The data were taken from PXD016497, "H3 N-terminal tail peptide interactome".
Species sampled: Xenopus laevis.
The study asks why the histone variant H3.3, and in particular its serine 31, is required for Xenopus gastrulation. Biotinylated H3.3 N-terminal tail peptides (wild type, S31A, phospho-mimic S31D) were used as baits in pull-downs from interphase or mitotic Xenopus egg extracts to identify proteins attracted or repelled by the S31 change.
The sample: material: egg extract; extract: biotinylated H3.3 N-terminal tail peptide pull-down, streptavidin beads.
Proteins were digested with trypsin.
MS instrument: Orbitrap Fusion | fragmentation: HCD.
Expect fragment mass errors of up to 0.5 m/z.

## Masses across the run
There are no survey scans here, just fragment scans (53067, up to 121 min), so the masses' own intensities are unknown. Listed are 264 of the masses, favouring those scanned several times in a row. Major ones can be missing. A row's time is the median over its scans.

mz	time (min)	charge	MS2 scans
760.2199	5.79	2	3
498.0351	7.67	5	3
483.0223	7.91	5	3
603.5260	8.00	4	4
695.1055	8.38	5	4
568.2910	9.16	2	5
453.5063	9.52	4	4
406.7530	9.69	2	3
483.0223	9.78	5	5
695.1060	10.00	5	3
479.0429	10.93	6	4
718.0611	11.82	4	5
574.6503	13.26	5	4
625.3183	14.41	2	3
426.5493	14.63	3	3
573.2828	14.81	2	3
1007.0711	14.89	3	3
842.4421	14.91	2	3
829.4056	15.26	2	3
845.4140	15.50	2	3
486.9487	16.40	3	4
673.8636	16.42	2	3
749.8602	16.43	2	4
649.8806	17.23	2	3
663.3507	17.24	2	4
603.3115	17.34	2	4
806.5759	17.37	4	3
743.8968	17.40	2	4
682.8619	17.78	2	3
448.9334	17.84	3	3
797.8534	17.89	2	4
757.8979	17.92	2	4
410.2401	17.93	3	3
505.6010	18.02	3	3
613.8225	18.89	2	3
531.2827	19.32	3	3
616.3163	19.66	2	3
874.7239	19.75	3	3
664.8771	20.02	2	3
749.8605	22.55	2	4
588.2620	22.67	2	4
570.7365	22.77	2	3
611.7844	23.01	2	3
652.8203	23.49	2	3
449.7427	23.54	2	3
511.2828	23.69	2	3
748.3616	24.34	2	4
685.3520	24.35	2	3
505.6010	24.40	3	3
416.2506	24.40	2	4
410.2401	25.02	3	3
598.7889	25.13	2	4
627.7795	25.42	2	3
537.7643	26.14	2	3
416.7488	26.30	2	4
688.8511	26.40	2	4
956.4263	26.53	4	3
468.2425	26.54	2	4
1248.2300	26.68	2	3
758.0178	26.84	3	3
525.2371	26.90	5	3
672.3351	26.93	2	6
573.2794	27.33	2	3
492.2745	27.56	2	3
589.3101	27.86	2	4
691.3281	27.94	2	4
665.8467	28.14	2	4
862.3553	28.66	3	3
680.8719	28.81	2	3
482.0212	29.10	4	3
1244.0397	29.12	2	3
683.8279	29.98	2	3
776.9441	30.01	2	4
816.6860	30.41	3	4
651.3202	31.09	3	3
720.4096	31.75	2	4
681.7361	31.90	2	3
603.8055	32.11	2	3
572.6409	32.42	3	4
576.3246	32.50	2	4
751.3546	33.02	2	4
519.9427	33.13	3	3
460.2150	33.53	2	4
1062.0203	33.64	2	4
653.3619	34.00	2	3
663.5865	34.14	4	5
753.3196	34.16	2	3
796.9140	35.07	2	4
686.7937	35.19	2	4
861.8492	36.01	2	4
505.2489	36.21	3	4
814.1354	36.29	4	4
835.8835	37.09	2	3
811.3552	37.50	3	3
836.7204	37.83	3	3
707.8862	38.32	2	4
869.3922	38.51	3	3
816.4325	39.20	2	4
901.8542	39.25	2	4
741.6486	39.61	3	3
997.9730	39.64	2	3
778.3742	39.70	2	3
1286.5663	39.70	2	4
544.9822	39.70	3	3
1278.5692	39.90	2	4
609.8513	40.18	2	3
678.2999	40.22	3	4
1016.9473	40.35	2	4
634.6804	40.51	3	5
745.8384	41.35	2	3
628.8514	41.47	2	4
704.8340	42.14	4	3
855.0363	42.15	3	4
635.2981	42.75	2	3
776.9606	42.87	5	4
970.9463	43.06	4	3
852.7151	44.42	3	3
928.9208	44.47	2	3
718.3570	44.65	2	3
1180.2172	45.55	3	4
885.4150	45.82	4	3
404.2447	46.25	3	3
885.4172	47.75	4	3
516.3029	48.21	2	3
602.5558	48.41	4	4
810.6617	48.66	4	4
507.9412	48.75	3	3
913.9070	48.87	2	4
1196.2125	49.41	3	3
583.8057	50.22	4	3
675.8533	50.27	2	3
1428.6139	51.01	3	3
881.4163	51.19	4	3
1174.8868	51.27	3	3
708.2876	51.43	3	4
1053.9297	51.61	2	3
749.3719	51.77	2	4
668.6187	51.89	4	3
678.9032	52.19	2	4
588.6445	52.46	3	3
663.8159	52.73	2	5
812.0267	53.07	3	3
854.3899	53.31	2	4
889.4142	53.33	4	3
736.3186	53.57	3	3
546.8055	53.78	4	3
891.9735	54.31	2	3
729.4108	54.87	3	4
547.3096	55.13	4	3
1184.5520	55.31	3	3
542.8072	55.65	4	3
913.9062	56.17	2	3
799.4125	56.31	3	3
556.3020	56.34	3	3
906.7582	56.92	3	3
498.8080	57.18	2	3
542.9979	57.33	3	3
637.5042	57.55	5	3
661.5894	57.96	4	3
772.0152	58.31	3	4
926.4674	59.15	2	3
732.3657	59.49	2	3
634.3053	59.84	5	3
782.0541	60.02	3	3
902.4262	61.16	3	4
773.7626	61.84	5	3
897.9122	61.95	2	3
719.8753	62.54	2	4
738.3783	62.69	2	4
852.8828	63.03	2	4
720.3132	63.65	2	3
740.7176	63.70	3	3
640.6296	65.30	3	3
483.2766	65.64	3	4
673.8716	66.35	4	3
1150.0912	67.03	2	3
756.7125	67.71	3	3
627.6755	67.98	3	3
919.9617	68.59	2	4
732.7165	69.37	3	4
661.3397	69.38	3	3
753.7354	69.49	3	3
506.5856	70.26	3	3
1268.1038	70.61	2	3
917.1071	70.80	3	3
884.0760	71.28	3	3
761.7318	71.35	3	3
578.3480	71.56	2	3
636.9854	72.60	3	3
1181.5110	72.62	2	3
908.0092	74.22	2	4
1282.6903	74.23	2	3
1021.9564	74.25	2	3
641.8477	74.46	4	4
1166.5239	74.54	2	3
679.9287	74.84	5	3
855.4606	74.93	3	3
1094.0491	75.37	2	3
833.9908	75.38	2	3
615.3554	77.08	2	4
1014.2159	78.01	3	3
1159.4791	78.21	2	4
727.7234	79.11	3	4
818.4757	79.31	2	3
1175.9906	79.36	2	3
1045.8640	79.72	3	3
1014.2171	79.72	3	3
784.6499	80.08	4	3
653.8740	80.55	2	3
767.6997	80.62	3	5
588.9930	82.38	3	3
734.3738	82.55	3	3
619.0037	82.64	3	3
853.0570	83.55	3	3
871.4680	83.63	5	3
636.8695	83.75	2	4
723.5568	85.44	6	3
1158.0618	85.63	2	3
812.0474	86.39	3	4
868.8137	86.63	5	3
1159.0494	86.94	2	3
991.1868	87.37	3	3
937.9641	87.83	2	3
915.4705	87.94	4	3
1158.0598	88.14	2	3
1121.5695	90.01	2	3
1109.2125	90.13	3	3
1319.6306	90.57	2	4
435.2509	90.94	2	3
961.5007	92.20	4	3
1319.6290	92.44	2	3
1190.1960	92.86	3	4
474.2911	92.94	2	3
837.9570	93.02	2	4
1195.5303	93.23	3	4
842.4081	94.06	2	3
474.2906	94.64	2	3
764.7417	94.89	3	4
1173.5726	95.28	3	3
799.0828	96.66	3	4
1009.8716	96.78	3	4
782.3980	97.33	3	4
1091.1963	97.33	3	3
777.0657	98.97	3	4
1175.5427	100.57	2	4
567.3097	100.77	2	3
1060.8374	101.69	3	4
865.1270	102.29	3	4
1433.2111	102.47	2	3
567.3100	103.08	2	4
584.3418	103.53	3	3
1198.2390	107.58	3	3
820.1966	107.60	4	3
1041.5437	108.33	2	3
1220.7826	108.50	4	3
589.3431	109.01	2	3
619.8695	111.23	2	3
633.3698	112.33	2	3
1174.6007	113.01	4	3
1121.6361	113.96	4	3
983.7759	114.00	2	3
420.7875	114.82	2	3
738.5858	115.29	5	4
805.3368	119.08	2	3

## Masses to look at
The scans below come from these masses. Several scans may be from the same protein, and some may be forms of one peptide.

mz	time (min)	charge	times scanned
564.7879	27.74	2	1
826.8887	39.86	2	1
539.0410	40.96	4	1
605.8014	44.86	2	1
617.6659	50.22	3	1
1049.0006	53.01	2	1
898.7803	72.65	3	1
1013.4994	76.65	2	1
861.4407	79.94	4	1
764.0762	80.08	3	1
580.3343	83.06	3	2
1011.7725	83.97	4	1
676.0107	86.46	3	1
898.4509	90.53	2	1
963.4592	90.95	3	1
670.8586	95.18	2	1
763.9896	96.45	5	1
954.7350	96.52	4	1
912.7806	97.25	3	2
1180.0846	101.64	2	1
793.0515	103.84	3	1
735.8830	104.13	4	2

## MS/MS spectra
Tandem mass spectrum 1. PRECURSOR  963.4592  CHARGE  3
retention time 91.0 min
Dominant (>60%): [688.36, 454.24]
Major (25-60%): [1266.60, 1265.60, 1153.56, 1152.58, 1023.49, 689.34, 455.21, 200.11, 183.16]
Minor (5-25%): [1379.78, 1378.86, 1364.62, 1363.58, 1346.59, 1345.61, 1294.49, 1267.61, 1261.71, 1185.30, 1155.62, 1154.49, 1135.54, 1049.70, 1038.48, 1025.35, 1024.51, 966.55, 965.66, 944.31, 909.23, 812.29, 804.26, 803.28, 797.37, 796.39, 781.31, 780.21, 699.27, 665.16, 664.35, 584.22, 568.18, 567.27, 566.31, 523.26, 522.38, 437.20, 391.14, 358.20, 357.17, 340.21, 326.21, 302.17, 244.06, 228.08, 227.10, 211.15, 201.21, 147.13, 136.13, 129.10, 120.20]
Interpretation: QVENIDDFTADDFLIEGYDPHPPIK (prob. 0.99)
Assignments:
| m/z | ion |
|---|---|
| 120.20 | imm F |
| 129.10 | y1-H2O |
| 136.13 | imm Y |
| 147.13 | y1 |
| 200.11 | a2 |
| 211.15 | b2-NH3 |
| 228.08 | b2 |
| 357.17 | y3 or b3 |
| 437.20 | y4-NH3 |
| 454.24 | y4 |
| 455.21 | y4 M+1 |
| 566.31 | b5-H2O |
| 567.27 | b5-NH3 or b10++ |
| 584.22 | b5 |
| 688.36 | y6 |
| 689.34 | y6 M+1 |
| 699.27 | b6 |
| 796.39 | b7-H2O |
| 803.28 | y7 or b14-H2O++ |
| 944.31 | b8-NH3 |
| 1023.49 | y9 |
| 1024.51 | y9 M+1 |
| 1038.48 | y18++ |
| 1135.54 | y10-NH3 |
| 1152.58 | y10 |
| 1153.56 | y10 M+1 |
| 1265.60 | y11 |
| 1363.58 | b12 |
| 1364.62 | b12 M+1 |

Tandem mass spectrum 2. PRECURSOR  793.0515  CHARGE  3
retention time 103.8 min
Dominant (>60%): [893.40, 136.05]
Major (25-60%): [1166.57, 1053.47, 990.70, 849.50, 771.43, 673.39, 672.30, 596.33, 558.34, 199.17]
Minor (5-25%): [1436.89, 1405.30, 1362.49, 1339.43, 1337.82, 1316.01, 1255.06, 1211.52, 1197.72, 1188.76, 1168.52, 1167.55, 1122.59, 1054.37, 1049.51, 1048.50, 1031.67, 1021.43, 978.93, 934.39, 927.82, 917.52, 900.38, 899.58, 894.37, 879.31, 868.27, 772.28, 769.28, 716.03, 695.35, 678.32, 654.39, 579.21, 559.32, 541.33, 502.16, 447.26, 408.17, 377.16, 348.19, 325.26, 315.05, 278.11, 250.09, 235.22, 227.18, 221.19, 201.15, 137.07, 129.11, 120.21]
Interpretation: KTFSDVMEDLYNYVNPLNSK (prob. 0.99)
Assignments:
| m/z | ion |
|---|---|
| 120.21 | imm F |
| 129.11 | y1-H2O |
| 136.05 | imm Y |
| 348.19 | y3 |
| 377.16 | b3 |
| 447.26 | b4-NH3 |
| 541.33 | y5-NH3 |
| 558.34 | y5 |
| 559.32 | y5 M+1 |
| 579.21 | b5 |
| 672.30 | y6 |
| 678.32 | b6 |
| 771.43 | y7 |
| 772.28 | y7 M+1 |
| 900.38 | y15++ |
| 917.52 | y8-NH3 |
| 934.39 | y8 |
| 1048.50 | y9 |
| 1053.47 | b9 |
| 1054.37 | b9 M+1 |
| 1166.57 | b10 |
| 1167.55 | b10 M+1 |
| 1211.52 | y10 |

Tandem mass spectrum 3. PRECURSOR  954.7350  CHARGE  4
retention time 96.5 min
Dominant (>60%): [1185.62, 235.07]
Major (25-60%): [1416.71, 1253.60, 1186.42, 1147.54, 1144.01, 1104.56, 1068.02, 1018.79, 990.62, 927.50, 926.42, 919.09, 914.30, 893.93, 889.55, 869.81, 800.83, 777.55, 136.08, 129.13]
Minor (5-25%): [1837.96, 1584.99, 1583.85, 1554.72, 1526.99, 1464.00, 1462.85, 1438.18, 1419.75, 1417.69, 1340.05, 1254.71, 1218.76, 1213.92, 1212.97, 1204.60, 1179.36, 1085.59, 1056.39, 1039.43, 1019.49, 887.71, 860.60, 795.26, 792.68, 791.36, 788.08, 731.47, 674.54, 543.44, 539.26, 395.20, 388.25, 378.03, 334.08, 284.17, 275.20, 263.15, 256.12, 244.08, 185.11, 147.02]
Interpretation: YVDQGGNKRPGAFAIYLEPWHYDVFEFLDLKK (prob. 0.99)
Assignments:
| m/z | ion |
|---|---|
| 129.13 | y1-H2O |
| 136.08 | imm Y |
| 147.02 | y1 |
| 235.07 | a2 |
| 263.15 | b2 |
| 275.20 | y2 |
| 378.03 | b3 |
| 388.25 | y3 |
| 731.47 | b14++ |
| 777.55 | y12++ |
| 788.08 | b15++ |
| 800.83 | b21+++ |
| 860.60 | b16-H2O++ |
| 869.81 | b16++ |
| 919.09 | y14++ |
| 926.42 | b17++ or b24+++ |
| 990.62 | b18++ |
| 1018.79 | b26+++ |
| 1039.43 | y8 or b19++ |
| 1085.59 | y27+++ |
| 1104.56 | y28+++ |
| 1144.01 | b29+++ |
| 1185.62 | y30+++ |
| 1204.60 | y19-H2O++ |
| 1213.92 | y19++ |
| 1253.60 | y10 |
| 1254.71 | y10 M+1 |
| 1340.05 | b23++ |
| 1416.71 | y11 |
| 1417.69 | y11 M+1 |
| 1462.85 | b25++ |

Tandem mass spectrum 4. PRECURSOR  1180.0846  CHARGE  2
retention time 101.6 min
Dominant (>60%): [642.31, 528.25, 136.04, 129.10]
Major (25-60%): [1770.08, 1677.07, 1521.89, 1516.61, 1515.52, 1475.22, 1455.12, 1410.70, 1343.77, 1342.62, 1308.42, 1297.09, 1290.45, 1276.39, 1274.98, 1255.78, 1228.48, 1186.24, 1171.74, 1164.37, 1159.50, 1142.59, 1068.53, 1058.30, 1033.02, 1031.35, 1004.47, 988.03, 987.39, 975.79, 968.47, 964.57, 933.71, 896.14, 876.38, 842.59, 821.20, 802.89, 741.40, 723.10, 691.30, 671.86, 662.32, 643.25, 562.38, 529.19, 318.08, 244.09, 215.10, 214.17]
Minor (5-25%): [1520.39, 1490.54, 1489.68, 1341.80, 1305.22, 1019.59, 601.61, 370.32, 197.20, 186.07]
Interpretation: KIFSDVMEDLYNYVNPLNGK (prob. 0.90)
Assignments:
| m/z | ion |
|---|---|
| 129.10 | y1-H2O |
| 136.04 | imm Y |
| 186.07 | y2-H2O |
| 214.17 | a2 |
| 318.08 | y3 |
| 528.25 | y5 |
| 529.19 | y5 M+1 |
| 642.31 | y6 |
| 662.32 | a6 |
| 741.40 | y7 |
| 821.20 | b7 |
| 1341.80 | b11 |

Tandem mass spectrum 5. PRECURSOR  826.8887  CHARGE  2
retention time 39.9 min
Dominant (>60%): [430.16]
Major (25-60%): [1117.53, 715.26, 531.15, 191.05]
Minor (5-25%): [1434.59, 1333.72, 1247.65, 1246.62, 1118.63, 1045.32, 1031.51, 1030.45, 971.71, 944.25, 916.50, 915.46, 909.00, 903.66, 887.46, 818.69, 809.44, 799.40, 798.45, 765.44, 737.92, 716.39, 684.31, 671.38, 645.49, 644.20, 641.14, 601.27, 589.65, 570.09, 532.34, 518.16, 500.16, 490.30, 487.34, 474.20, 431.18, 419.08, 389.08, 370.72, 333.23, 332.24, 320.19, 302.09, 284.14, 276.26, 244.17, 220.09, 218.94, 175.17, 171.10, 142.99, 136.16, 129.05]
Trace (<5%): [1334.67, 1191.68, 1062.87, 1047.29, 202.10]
Interpretation: SMTSESDSLALTPGEK (prob. 0.99)
Assignments:
| m/z | ion |
|---|---|
| 129.05 | y1-H2O |
| 191.05 | a2 |
| 218.94 | b2 |
| 276.26 | y2 |
| 302.09 | b3-H2O |
| 320.19 | b3 |
| 333.23 | y3 |
| 389.08 | b4-H2O |
| 430.16 | y4 |
| 431.18 | y4 M+1 |
| 518.16 | b5-H2O |
| 531.15 | y5 |
| 532.34 | y5 M+1 |
| 644.20 | y6 |
| 715.26 | y7 |
| 716.39 | y7 M+1 |
| 737.92 | b7 |
| 818.69 | precursor-NH3++ |
| 915.46 | y9 |
| 916.50 | y9 M+1 |
| 1030.45 | y10 |
| 1031.51 | y10 M+1 |
| 1117.53 | y11 |
| 1118.63 | y11 M+1 |
| 1246.62 | y12 |
| 1333.72 | y13 |
| 1334.67 | y13 M+1 |
| 1434.59 | y14 |

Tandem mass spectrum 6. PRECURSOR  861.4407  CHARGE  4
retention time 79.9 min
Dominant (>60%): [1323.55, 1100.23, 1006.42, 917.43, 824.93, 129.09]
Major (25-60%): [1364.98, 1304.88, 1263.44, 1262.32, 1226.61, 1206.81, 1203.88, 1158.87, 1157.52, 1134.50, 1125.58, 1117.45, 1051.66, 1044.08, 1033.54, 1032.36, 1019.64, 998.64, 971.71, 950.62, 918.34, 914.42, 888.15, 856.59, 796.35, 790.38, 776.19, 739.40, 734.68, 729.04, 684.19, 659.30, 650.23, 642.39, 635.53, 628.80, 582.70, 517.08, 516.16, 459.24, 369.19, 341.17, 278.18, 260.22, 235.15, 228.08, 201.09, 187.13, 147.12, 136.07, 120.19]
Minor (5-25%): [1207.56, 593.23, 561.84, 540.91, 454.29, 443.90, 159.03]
Interpretation: RVLSGEFQIVNPHLMKDLTEQGLWNEEMK as its M+1 isotope (prob. 0.95)
Assignments:
| m/z | ion |
|---|---|
| 120.19 | imm F |
| 129.09 | a1 or y1-H2O |
| 147.12 | y1 |
| 159.03 | imm W |
| 228.08 | a2 |
| 278.18 | y2 |
| 341.17 | a3 |
| 369.19 | b3 |
| 459.24 | b8++ |
| 516.16 | b9++ |
| 642.39 | b6 |
| 650.23 | y5 |
| 739.40 | b13++ or y12++ |
| 796.35 | b14++ |
| 917.43 | b8 |
| 918.34 | b8 M+1 |
| 1006.42 | y8 |
| 1051.66 | y17++ |
| 1100.23 | y18++ |
| 1134.50 | y9 |
| 1157.52 | y19++ |
| 1206.81 | y20++ |
| 1226.61 | b11-NH3 |

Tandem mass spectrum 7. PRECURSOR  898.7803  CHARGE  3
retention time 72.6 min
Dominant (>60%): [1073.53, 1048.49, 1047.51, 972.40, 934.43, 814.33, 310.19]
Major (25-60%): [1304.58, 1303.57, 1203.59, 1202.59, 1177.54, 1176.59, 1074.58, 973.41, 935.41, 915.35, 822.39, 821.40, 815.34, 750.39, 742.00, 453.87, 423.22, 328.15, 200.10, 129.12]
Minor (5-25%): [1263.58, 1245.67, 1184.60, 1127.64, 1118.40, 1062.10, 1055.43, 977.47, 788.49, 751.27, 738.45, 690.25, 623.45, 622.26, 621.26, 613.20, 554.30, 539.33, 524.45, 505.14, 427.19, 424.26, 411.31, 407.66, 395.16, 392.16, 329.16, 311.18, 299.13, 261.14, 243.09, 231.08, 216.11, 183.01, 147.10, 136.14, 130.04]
Interpretation: AQQVWHAIIESQTETGTPYMLYK (prob. 0.99)
Assignments:
| m/z | ion |
|---|---|
| 129.12 | y1-H2O |
| 136.14 | imm Y |
| 147.10 | y1 |
| 183.01 | b2-NH3 |
| 200.10 | b2 |
| 310.19 | y2 |
| 328.15 | b3 |
| 407.66 | y6++ |
| 411.31 | b7++ |
| 423.22 | y3 |
| 427.19 | b4 |
| 524.45 | b9++ |
| 554.30 | y4 |
| 613.20 | b5 |
| 750.39 | b6 |
| 751.27 | b6 M+1 |
| 814.33 | y6 |
| 815.34 | y6 M+1 |
| 821.40 | b7 |
| 822.39 | b7 M+1 |
| 915.35 | y7 |
| 934.43 | b8 |
| 935.41 | b8 M+1 |
| 972.40 | y8 |
| 973.41 | y8 M+1 |
| 1047.51 | b9 |
| 1055.43 | y9-H2O |
| 1062.10 | b19-H2O++ |
| 1073.53 | y9 |
| 1074.58 | y9 M+1 |
| 1127.64 | b20-H2O++ |
| 1176.59 | b10 |
| 1202.59 | y10 |
| 1203.59 | y10 M+1 |
| 1263.58 | b11 |
| 1303.57 | y11 |

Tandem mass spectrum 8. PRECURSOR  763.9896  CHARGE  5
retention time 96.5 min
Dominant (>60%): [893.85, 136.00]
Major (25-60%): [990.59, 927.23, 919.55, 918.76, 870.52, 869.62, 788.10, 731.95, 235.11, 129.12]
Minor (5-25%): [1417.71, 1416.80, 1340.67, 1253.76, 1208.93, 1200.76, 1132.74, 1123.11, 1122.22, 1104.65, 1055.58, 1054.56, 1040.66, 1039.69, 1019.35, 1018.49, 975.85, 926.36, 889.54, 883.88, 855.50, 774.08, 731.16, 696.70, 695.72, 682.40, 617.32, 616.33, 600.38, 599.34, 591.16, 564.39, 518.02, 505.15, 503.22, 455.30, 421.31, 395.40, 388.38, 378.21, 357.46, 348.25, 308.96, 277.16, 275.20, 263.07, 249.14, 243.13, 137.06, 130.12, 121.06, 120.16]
Same neutral mass as scan 3, at another charge and at about the same time. Recurring here: that scan's b2, b3, b15++, b16++, y2, y3, y10 and y11.
Interpretation: YVDQGGNKRPGAFAIYLEPWHYDVFEFLDLKK (prob. 0.99)
Assignments:
| m/z | ion |
|---|---|
| 120.16 | imm F |
| 129.12 | y1-H2O |
| 136.00 | imm Y |
| 235.11 | a2 |
| 263.07 | b2 |
| 275.20 | y2 |
| 308.96 | y5++ |
| 378.21 | b3 |
| 388.38 | y3 |
| 503.22 | y4 |
| 599.34 | y5-NH3 |
| 616.33 | y5 |
| 695.72 | b13++ |
| 788.10 | b15++ |
| 869.62 | b16++ |
| 893.85 | b23+++ |
| 926.36 | b17++ |
| 975.85 | b25+++ |
| 990.59 | b18++ or a9 |
| 1018.49 | b9 |
| 1039.69 | y8 |
| 1040.66 | y8 M+1 |
| 1200.76 | b21++ |
| 1253.76 | y10 |
| 1416.80 | y11 |

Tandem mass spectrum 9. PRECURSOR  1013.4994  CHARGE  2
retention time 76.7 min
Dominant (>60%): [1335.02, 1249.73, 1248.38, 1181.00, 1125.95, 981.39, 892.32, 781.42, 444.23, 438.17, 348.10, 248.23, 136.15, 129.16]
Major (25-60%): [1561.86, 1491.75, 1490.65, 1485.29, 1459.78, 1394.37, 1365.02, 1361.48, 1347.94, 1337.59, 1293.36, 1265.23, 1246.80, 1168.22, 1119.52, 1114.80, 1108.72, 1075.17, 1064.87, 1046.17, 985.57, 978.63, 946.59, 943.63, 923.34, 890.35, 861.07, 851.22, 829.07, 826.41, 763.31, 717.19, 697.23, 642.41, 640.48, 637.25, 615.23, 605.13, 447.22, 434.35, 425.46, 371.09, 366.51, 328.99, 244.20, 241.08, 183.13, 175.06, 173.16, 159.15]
Interpretation: TYTVAELENLEEEASVTK (prob. 0.99)
Assignments:
| m/z | ion |
|---|---|
| 136.15 | imm Y |
| 248.23 | y2 |
| 348.10 | b3-H2O |
| 434.35 | y4 |
| 447.22 | b4-H2O |
| 763.31 | y7 |
| 781.42 | y14++ |
| 892.32 | y8 |
| 1119.52 | y10 |
| 1248.38 | y11 |
| 1361.48 | y12 |
| 1490.65 | y13 |
| 1491.75 | y13 M+1 |
| 1561.86 | y14 |

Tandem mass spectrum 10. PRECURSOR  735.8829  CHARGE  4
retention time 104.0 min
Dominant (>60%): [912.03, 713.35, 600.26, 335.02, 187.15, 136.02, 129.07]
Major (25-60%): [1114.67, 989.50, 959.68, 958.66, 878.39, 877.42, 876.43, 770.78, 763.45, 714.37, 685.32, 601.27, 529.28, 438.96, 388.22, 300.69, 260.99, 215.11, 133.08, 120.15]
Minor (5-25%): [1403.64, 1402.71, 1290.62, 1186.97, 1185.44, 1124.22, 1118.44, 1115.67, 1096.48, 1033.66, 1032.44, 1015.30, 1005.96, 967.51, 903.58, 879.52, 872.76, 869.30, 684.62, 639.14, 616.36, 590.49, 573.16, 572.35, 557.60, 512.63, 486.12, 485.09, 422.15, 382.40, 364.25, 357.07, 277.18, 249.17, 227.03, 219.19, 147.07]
Interpretation: RPGAFAIYLEPWHYDVFDFLDLKK (prob. 0.99)
Assignments:
| m/z | ion |
|---|---|
| 120.15 | imm F |
| 129.07 | a1 or y1-H2O |
| 136.02 | imm Y |
| 147.07 | y1 |
| 300.69 | b6++ |
| 357.07 | b7++ |
| 364.25 | b4-H2O |
| 382.40 | y6++ |
| 388.22 | y3 |
| 438.96 | b8++ |
| 529.28 | b5 |
| 600.26 | b6 |
| 601.27 | b6 M+1 |
| 616.36 | y5 |
| 685.32 | a7 |
| 713.35 | b7 |
| 763.45 | y6 |
| 770.78 | y12++ |
| 876.43 | b8 |
| 912.03 | y14++ |
| 958.66 | b16++ |
| 967.51 | y15-H2O++ |
| 989.50 | b9 |
| 1032.44 | b17++ |
| 1114.67 | y17++ |
| 1118.44 | b10 |
| 1402.71 | y11 |
| 1403.64 | y11 M+1 |

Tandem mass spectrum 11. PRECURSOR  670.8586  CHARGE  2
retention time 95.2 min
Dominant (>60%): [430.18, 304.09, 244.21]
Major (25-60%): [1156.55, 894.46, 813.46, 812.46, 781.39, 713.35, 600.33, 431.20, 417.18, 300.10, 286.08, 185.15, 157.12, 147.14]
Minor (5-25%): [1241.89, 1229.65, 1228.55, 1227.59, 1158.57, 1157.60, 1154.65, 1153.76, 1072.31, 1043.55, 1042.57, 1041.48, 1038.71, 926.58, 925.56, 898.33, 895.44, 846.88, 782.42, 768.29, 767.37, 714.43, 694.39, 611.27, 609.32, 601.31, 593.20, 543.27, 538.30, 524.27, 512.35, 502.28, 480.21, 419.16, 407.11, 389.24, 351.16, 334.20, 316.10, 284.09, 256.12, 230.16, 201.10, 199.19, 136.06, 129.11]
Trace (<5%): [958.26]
Interpretation: IADFLSTLEGFK (prob. 0.99)
Assignments:
| m/z | ion |
|---|---|
| 129.11 | y1-H2O |
| 147.14 | y1 |
| 157.12 | a2 |
| 185.15 | b2 |
| 300.10 | b3 |
| 334.20 | y3-NH3 |
| 351.16 | y3 |
| 419.16 | a4 |
| 480.21 | y4 |
| 593.20 | y5 |
| 694.39 | y6 |
| 781.39 | y7 |
| 782.42 | y7 M+1 |
| 894.46 | y8 |
| 895.44 | y8 M+1 |
| 1041.48 | y9 |
| 1042.57 | y9 M+1 |
| 1156.55 | y10 |
| 1157.60 | y10 M+1 |
| 1227.59 | y11 |
| 1228.55 | y11 M+1 |

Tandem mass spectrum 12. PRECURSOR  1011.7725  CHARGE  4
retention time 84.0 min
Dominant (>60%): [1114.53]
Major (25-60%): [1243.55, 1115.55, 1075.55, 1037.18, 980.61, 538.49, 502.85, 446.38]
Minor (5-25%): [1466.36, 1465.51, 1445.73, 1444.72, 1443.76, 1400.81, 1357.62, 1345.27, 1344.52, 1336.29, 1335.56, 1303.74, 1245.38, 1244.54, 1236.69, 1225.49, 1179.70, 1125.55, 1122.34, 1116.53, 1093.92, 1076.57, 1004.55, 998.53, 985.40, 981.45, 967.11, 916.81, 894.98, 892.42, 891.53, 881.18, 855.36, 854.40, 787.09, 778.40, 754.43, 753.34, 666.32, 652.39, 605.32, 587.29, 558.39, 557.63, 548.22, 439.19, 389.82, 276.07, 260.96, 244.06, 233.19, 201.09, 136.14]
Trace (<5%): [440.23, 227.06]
Interpretation: HGIRNSLLLAPMPTASTAQILGNNESIEPYTSNIYTR as its M+1 isotope (prob. 0.85); or another sequence or form (prob. 0.15)
Assignments:
| m/z | ion |
|---|---|
| 136.14 | imm Y |
| 276.07 | y2 |
| 389.82 | b7++ |
| 439.19 | y3 |
| 440.23 | y3 M+1 |
| 446.38 | b8++ |
| 502.85 | b9++ |
| 538.49 | b10++ |
| 587.29 | b11++ |
| 652.39 | b12++ |
| 666.32 | y5 |
| 753.34 | y6 |
| 754.43 | y6 M+1 |
| 778.40 | b7 |
| 787.09 | b15++ or y13++ |
| 854.40 | y7 |
| 855.36 | y7 M+1 |
| 881.18 | b17++ |
| 891.53 | b8 |
| 892.42 | b8 M+1 |
| 916.81 | b18++ |
| 980.61 | b19++ |
| 1004.55 | b9 |
| 1037.18 | b20++ |
| 1075.55 | b10 |
| 1076.57 | b10 M+1 |
| 1093.92 | b21++ |
| 1114.53 | y9 |
| 1115.55 | y9 M+1 |
| 1122.34 | b22++ |
| 1225.49 | y10-H2O |
| 1243.55 | y10 |
| 1244.54 | y10 M+1 |
| 1303.74 | b12 |
| 1344.52 | b26++ |
| 1443.76 | y12 |
| 1444.72 | y12 M+1 |
| 1465.51 | b28++ |

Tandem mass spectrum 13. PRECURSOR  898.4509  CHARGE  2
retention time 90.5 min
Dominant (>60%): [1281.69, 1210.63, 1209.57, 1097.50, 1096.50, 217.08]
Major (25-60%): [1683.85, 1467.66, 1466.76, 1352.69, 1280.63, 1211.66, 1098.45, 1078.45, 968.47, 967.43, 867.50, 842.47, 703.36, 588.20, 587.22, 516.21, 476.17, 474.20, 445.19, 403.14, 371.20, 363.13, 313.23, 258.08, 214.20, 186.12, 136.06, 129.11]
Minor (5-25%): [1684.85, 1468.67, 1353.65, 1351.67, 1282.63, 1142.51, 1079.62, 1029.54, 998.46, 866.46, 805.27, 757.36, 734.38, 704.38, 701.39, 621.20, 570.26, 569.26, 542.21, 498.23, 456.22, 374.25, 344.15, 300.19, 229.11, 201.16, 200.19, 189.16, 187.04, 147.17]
Interpretation: TDIDAAIETYNLLSEK (prob. 0.99)
Assignments:
| m/z | ion |
|---|---|
| 129.11 | y1-H2O |
| 136.06 | imm Y |
| 147.17 | y1 |
| 189.16 | a2 |
| 217.08 | b2 |
| 258.08 | y2-H2O |
| 363.13 | y3 |
| 445.19 | b4 |
| 476.17 | y4 |
| 498.23 | b5-H2O |
| 516.21 | b5 |
| 569.26 | b6-H2O |
| 587.22 | b6 |
| 703.36 | y6 |
| 704.38 | y6 M+1 |
| 866.46 | y7 |
| 967.43 | y8 |
| 1078.45 | y9-H2O |
| 1079.62 | y9-H2O M+1 |
| 1096.50 | y9 |
| 1209.57 | y10 |
| 1280.63 | y11 |
| 1351.67 | y12 |
| 1466.76 | y13 |

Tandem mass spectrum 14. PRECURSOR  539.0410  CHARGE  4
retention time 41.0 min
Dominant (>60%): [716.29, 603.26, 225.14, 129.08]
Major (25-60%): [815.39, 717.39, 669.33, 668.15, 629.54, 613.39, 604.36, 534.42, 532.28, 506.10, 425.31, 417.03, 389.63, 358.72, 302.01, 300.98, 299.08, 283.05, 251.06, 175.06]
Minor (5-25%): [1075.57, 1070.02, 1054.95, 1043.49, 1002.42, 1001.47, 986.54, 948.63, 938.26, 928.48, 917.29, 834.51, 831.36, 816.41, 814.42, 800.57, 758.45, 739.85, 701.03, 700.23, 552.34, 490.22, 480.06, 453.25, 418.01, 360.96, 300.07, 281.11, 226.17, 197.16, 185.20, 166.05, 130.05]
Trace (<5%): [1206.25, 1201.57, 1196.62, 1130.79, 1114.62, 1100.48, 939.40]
Interpretation: HSPMVSKETLDIVLANKDR (prob. 0.50); or HSPMVSKETLDLVLANKDR (prob. 0.50)
Assignments, taking the likeliest candidate:
| m/z | ion |
|---|---|
| 175.06 | y1 |
| 225.14 | b2 |
| 358.72 | y6++ |
| 453.25 | b4 |
| 480.06 | b13+++ |
| 490.22 | b9-H2O++ |
| 532.28 | y4 |
| 552.34 | b5 |
| 603.26 | y5 |
| 613.39 | b11++ |
| 629.54 | y11++ |
| 716.29 | y6 |
| 717.39 | y6 M+1 |
| 815.39 | y7 |
| 816.41 | y7 M+1 |
| 928.48 | y8 |
| 1043.49 | y9 |

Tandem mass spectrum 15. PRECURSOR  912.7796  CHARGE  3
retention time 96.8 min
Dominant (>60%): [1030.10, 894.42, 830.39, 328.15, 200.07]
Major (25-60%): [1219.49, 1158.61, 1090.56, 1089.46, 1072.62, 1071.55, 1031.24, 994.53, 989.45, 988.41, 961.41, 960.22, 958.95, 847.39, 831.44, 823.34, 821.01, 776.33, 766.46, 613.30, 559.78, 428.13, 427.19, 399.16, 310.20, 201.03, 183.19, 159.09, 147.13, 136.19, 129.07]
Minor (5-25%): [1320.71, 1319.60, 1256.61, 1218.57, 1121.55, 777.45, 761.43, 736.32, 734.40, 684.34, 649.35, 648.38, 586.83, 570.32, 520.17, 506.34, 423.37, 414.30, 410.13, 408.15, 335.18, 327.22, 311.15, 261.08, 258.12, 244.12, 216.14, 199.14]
Interpretation: AQQVWYAIIESQTETGTPYM(+15.99)LYK (prob. 0.99)
Assignments:
| m/z | ion |
|---|---|
| 129.07 | y1-H2O |
| 136.19 | imm Y |
| 147.13 | y1 |
| 159.09 | imm W |
| 200.07 | b2 |
| 310.20 | y2 |
| 328.15 | b3 |
| 399.16 | a4 |
| 410.13 | b4-NH3 |
| 423.37 | y3 |
| 427.19 | b4 |
| 570.32 | y4 |
| 613.30 | b5 |
| 776.33 | b6 |
| 777.45 | b6 M+1 |
| 823.34 | y14-H2O++ |
| 830.39 | y6 |
| 831.44 | y6 M+1 |
| 847.39 | b7 |
| 894.42 | b16-H2O++ |
| 988.41 | y8 |
| 989.45 | y8 M+1 |
| 1071.55 | y9-H2O |
| 1089.46 | y9 |
| 1218.57 | y10 |
| 1319.60 | y11 |

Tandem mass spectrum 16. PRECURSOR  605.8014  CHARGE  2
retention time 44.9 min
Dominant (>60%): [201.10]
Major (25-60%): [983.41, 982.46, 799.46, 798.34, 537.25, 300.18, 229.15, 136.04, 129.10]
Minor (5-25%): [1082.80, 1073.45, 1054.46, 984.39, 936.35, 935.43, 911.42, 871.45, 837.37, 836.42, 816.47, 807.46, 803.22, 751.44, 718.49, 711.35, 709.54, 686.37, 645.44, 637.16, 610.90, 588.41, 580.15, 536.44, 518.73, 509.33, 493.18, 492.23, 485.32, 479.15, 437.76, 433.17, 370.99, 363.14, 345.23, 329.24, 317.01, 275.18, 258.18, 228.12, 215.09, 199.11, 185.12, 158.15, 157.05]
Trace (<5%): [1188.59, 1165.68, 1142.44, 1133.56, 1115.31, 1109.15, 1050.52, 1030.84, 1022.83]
Interpretation: DIALSSDSFQK (prob. 0.99)
Assignments:
| m/z | ion |
|---|---|
| 129.10 | y1-H2O |
| 201.10 | a2 |
| 229.15 | b2 |
| 258.18 | y2-NH3 |
| 275.18 | y2 |
| 300.18 | b3 |
| 492.23 | y4-NH3 or y9++ |
| 509.33 | y4 |
| 711.35 | y6 |
| 798.34 | y7 |
| 799.46 | y7 M+1 |
| 911.42 | y8 |
| 936.35 | b9 |
| 982.46 | y9 |

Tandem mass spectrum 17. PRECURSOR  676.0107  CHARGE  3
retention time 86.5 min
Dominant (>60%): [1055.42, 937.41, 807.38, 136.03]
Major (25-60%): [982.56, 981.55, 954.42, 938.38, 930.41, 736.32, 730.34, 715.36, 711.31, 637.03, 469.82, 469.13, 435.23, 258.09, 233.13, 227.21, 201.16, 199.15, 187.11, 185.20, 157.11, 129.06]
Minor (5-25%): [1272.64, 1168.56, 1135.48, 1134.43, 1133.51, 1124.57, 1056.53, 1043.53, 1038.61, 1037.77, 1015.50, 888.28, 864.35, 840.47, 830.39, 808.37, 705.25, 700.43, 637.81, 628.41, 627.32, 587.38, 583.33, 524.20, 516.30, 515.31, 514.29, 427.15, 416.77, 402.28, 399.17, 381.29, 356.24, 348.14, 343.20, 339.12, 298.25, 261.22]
Interpretation: IIEINFYPVPEAEYSNK (prob. 0.99)
Assignments:
| m/z | ion |
|---|---|
| 129.06 | y1-H2O |
| 136.03 | imm Y |
| 199.15 | a2 |
| 227.21 | b2 |
| 261.22 | y2 |
| 348.14 | y3 |
| 356.24 | b3 |
| 469.13 | y8++ or b4 |
| 583.33 | b5 |
| 711.31 | y6 |
| 730.34 | b6 |
| 840.47 | y7 |
| 937.41 | y8 |
| 938.38 | y8 M+1 |
| 1133.51 | y10 |

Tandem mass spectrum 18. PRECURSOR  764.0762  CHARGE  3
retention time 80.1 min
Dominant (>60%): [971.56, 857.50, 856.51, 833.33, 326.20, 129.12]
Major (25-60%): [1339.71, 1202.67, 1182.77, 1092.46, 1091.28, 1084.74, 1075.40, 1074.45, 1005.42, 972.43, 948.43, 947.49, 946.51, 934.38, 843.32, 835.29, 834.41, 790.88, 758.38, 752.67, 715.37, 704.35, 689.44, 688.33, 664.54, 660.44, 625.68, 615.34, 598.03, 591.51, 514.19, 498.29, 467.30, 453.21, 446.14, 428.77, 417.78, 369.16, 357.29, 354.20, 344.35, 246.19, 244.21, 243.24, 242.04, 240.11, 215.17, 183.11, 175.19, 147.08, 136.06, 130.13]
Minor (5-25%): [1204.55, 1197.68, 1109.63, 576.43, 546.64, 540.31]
Interpretation: QGPDAVHFVASPLDPATEVLVK (prob. 0.90)
Assignments:
| m/z | ion |
|---|---|
| 129.12 | y1-H2O |
| 147.08 | y1 |
| 246.19 | y2 |
| 540.31 | a6 |
| 546.64 | b11-H2O++ or b11-NH3++ |
| 591.51 | y11++ |
| 660.44 | b13++ |
| 688.33 | y6 |
| 689.44 | y6 M+1 |
| 758.38 | precursor-H2O+++ |
| 856.51 | y8 |
| 947.49 | y18++ |
| 971.56 | y9 |
| 972.43 | y9 M+1 |
| 1084.74 | y10 |
| 1109.63 | b11 |
| 1339.71 | y13 |

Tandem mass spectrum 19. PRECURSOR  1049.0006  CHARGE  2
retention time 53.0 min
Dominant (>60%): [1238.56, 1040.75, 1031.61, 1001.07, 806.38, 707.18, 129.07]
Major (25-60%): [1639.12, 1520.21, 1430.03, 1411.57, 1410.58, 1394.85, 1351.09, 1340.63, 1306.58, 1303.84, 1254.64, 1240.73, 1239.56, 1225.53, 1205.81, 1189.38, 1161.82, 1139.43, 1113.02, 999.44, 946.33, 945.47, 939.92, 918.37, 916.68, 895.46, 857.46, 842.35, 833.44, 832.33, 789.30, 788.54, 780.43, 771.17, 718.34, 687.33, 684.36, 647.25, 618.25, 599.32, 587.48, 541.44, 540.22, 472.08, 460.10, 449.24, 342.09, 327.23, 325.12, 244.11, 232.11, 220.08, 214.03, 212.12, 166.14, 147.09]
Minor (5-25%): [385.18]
Interpretation: AMKENLATVEDNFSSIDGR (prob. 0.90)
Assignments:
| m/z | ion |
|---|---|
| 214.03 | y2-H2O |
| 232.11 | y2 |
| 460.10 | y4 or b4 |
| 687.33 | b6 |
| 842.35 | b8-NH3 |
| 895.46 | y8 |
| 1139.43 | y10 |
| 1238.56 | y11 |
| 1239.56 | y11 M+1 |
| 1410.58 | y13 |
| 1411.57 | y13 M+1 |

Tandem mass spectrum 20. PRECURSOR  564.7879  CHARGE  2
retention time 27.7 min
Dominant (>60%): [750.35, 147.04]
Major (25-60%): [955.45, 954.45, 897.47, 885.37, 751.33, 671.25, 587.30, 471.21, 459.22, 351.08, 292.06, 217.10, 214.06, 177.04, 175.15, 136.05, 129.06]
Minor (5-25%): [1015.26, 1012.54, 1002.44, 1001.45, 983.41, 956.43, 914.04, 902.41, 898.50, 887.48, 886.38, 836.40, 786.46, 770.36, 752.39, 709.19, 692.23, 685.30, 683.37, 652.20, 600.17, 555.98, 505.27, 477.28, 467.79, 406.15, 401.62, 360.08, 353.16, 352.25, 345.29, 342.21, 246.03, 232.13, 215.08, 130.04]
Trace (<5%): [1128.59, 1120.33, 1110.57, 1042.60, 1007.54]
Interpretation: SSGFYQNVVK (prob. 0.99)
Assignments:
| m/z | ion |
|---|---|
| 129.06 | y1-H2O |
| 136.05 | imm Y |
| 147.04 | y1 or a2 |
| 175.15 | b2 |
| 214.06 | b3-H2O |
| 232.13 | b3 |
| 246.03 | y2 |
| 345.29 | y3 |
| 351.08 | a4 |
| 459.22 | y4 |
| 555.98 | precursor-H2O++ |
| 587.30 | y5 |
| 652.20 | b6-H2O |
| 750.35 | y6 |
| 751.33 | y6 M+1 |
| 897.47 | y7 |
| 898.50 | y7 M+1 |
| 954.45 | y8 |
| 955.45 | y8 M+1 |

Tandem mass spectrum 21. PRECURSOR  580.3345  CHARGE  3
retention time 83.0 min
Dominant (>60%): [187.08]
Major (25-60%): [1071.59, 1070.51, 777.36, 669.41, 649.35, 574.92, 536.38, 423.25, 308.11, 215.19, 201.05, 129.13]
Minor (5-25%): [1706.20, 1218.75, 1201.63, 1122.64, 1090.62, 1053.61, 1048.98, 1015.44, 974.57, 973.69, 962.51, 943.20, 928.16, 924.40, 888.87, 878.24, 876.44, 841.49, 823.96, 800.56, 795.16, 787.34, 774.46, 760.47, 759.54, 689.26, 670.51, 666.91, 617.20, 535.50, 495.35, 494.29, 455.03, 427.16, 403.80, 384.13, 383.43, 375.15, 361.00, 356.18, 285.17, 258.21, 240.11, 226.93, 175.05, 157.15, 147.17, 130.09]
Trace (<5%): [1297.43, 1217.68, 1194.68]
Interpretation: TLVAHFPPVQILFEK (prob. 0.99)
Assignments:
| m/z | ion |
|---|---|
| 129.13 | y1-H2O |
| 147.17 | y1 |
| 187.08 | a2 |
| 215.19 | b2 |
| 258.21 | y2-H2O |
| 384.13 | b7++ |
| 423.25 | y3 |
| 494.29 | a5 |
| 536.38 | y4 |
| 649.35 | y5 |
| 669.41 | b6 |
| 670.51 | b6 M+1 |
| 759.54 | y6-H2O |
| 760.47 | y6-NH3 |
| 777.36 | y6 |
| 876.44 | y7 |
| 962.51 | b9 |
| 973.69 | y8 |
| 1053.61 | y9-NH3 |
| 1070.51 | y9 |
| 1071.59 | y9 M+1 |
| 1090.62 | b10 |
| 1217.68 | y10 |

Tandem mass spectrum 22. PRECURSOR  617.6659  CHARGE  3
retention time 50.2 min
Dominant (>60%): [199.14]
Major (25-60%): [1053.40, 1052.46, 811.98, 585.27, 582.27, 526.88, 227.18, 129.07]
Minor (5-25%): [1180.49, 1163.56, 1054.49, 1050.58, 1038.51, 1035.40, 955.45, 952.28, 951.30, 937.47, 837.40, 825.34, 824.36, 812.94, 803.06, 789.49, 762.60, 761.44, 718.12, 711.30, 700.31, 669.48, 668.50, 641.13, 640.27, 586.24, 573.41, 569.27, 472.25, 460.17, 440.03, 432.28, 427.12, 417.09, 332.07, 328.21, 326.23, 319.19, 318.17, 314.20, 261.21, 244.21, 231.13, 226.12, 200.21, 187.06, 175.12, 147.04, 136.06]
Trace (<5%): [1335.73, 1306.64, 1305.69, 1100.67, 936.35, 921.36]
Interpretation: ILTETLQPMIAAHQER (prob. 0.99)
Assignments:
| m/z | ion |
|---|---|
| 175.12 | y1 |
| 199.14 | a2 |
| 227.18 | b2 |
| 328.21 | b3 |
| 432.28 | y3 |
| 526.88 | y9++ |
| 569.27 | y4 |
| 582.27 | y10-NH3++ or y10-H2O++ |
| 640.27 | y5 |
| 641.13 | y5 M+1 |
| 711.30 | y6 |
| 824.36 | y7 |
| 825.34 | y7 M+1 |
| 937.47 | y8-H2O |
| 955.45 | y8 |
| 1052.46 | y9 |
| 1053.40 | y9 M+1 |
| 1163.56 | y10-NH3 |
| 1180.49 | y10 |

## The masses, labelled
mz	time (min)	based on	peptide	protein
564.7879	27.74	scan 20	SSGFYQNVVK	wars1.L
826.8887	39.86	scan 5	SMTSESDSLALTPGEK	DNA mismatch repair protein (A0A974HIR2)
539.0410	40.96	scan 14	HSPMVSKETLDIVLANKDR (I or L uncertain)	rrm1.S
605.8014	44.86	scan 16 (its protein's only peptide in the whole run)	DIALSSDSFQK	rtn3-b (rests on one peptide)
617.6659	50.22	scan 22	ILTETLQPMIAAHQER	a variant or close relative of wars1.L
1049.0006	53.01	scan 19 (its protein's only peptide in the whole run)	AMKENLATVEDNFSSIDGR	dctn2-b (rests on one peptide)
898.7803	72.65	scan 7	AQQVWHAIIESQTETGTPYMLYK	a variant or close relative of rrm1.S
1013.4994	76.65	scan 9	TYTVAELENLEEEASVTK	kif4
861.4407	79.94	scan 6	RVLSGEFQIVNPHLMKDLTEQGLWNEEMK as its M+1 isotope	a variant or close relative of rrm1.S
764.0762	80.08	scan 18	QGPDAVHFVASPLDPATEVLVK	aarsd1-a (or a close relative)
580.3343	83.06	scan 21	TLVAHFPPVQILFEK	DNA mismatch repair protein (A0A974HIR2)
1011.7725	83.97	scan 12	HGIRNSLLLAPMPTASTAQILGNNESIEPYTSNIYTR as its M+1 isotope	rrm1.S
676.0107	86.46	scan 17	IIEINFYPVPEAEYSNK	rrm1.S
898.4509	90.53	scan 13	TDIDAAIETYNLLSEK	rrm1.S
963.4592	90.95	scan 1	QVENIDDFTADDFLIEGYDPHPPIK	tyms.L
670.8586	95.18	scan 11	IADFLSTLEGFK	DNA mismatch repair protein (A0A974HIR2)
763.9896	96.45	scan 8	YVDQGGNKRPGAFAIYLEPWHYDVFEFLDLKK	rrm1.S
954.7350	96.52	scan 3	YVDQGGNKRPGAFAIYLEPWHYDVFEFLDLKK	rrm1.S
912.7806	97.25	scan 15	AQQVWYAIIESQTETGTPYM(+15.99)LYK	rrm1.S
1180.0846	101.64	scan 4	KIFSDVMEDLYNYVNPLNGK	rrm1.S
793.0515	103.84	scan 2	KTFSDVMEDLYNYVNPLNSK	a variant or close relative of rrm1.S
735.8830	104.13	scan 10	RPGAFAIYLEPWHYDVFDFLDLKK	a variant or close relative of rrm1.S

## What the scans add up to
- Scans 2, 3, 4, 6, 7, 8, 10, 12, 13, 14, 15 and 17: 11 peptides of Ribonucleoside-diphosphate reductase (rrm1.S, A0A8J1MGU0) or of its close relatives.
- Scans 5, 11 and 21: 3 peptides of DNA mismatch repair protein (XELAEV_18026119mg, A0A974HIR2). These scans cover residues 563-577, 641-656 and 835-846 of its 1340 residues.
- Scans 20 and 22: 2 peptides of Tryptophan--tRNA ligase, cytoplasmic (wars1.L, A0A974H8B5) or of its close relatives.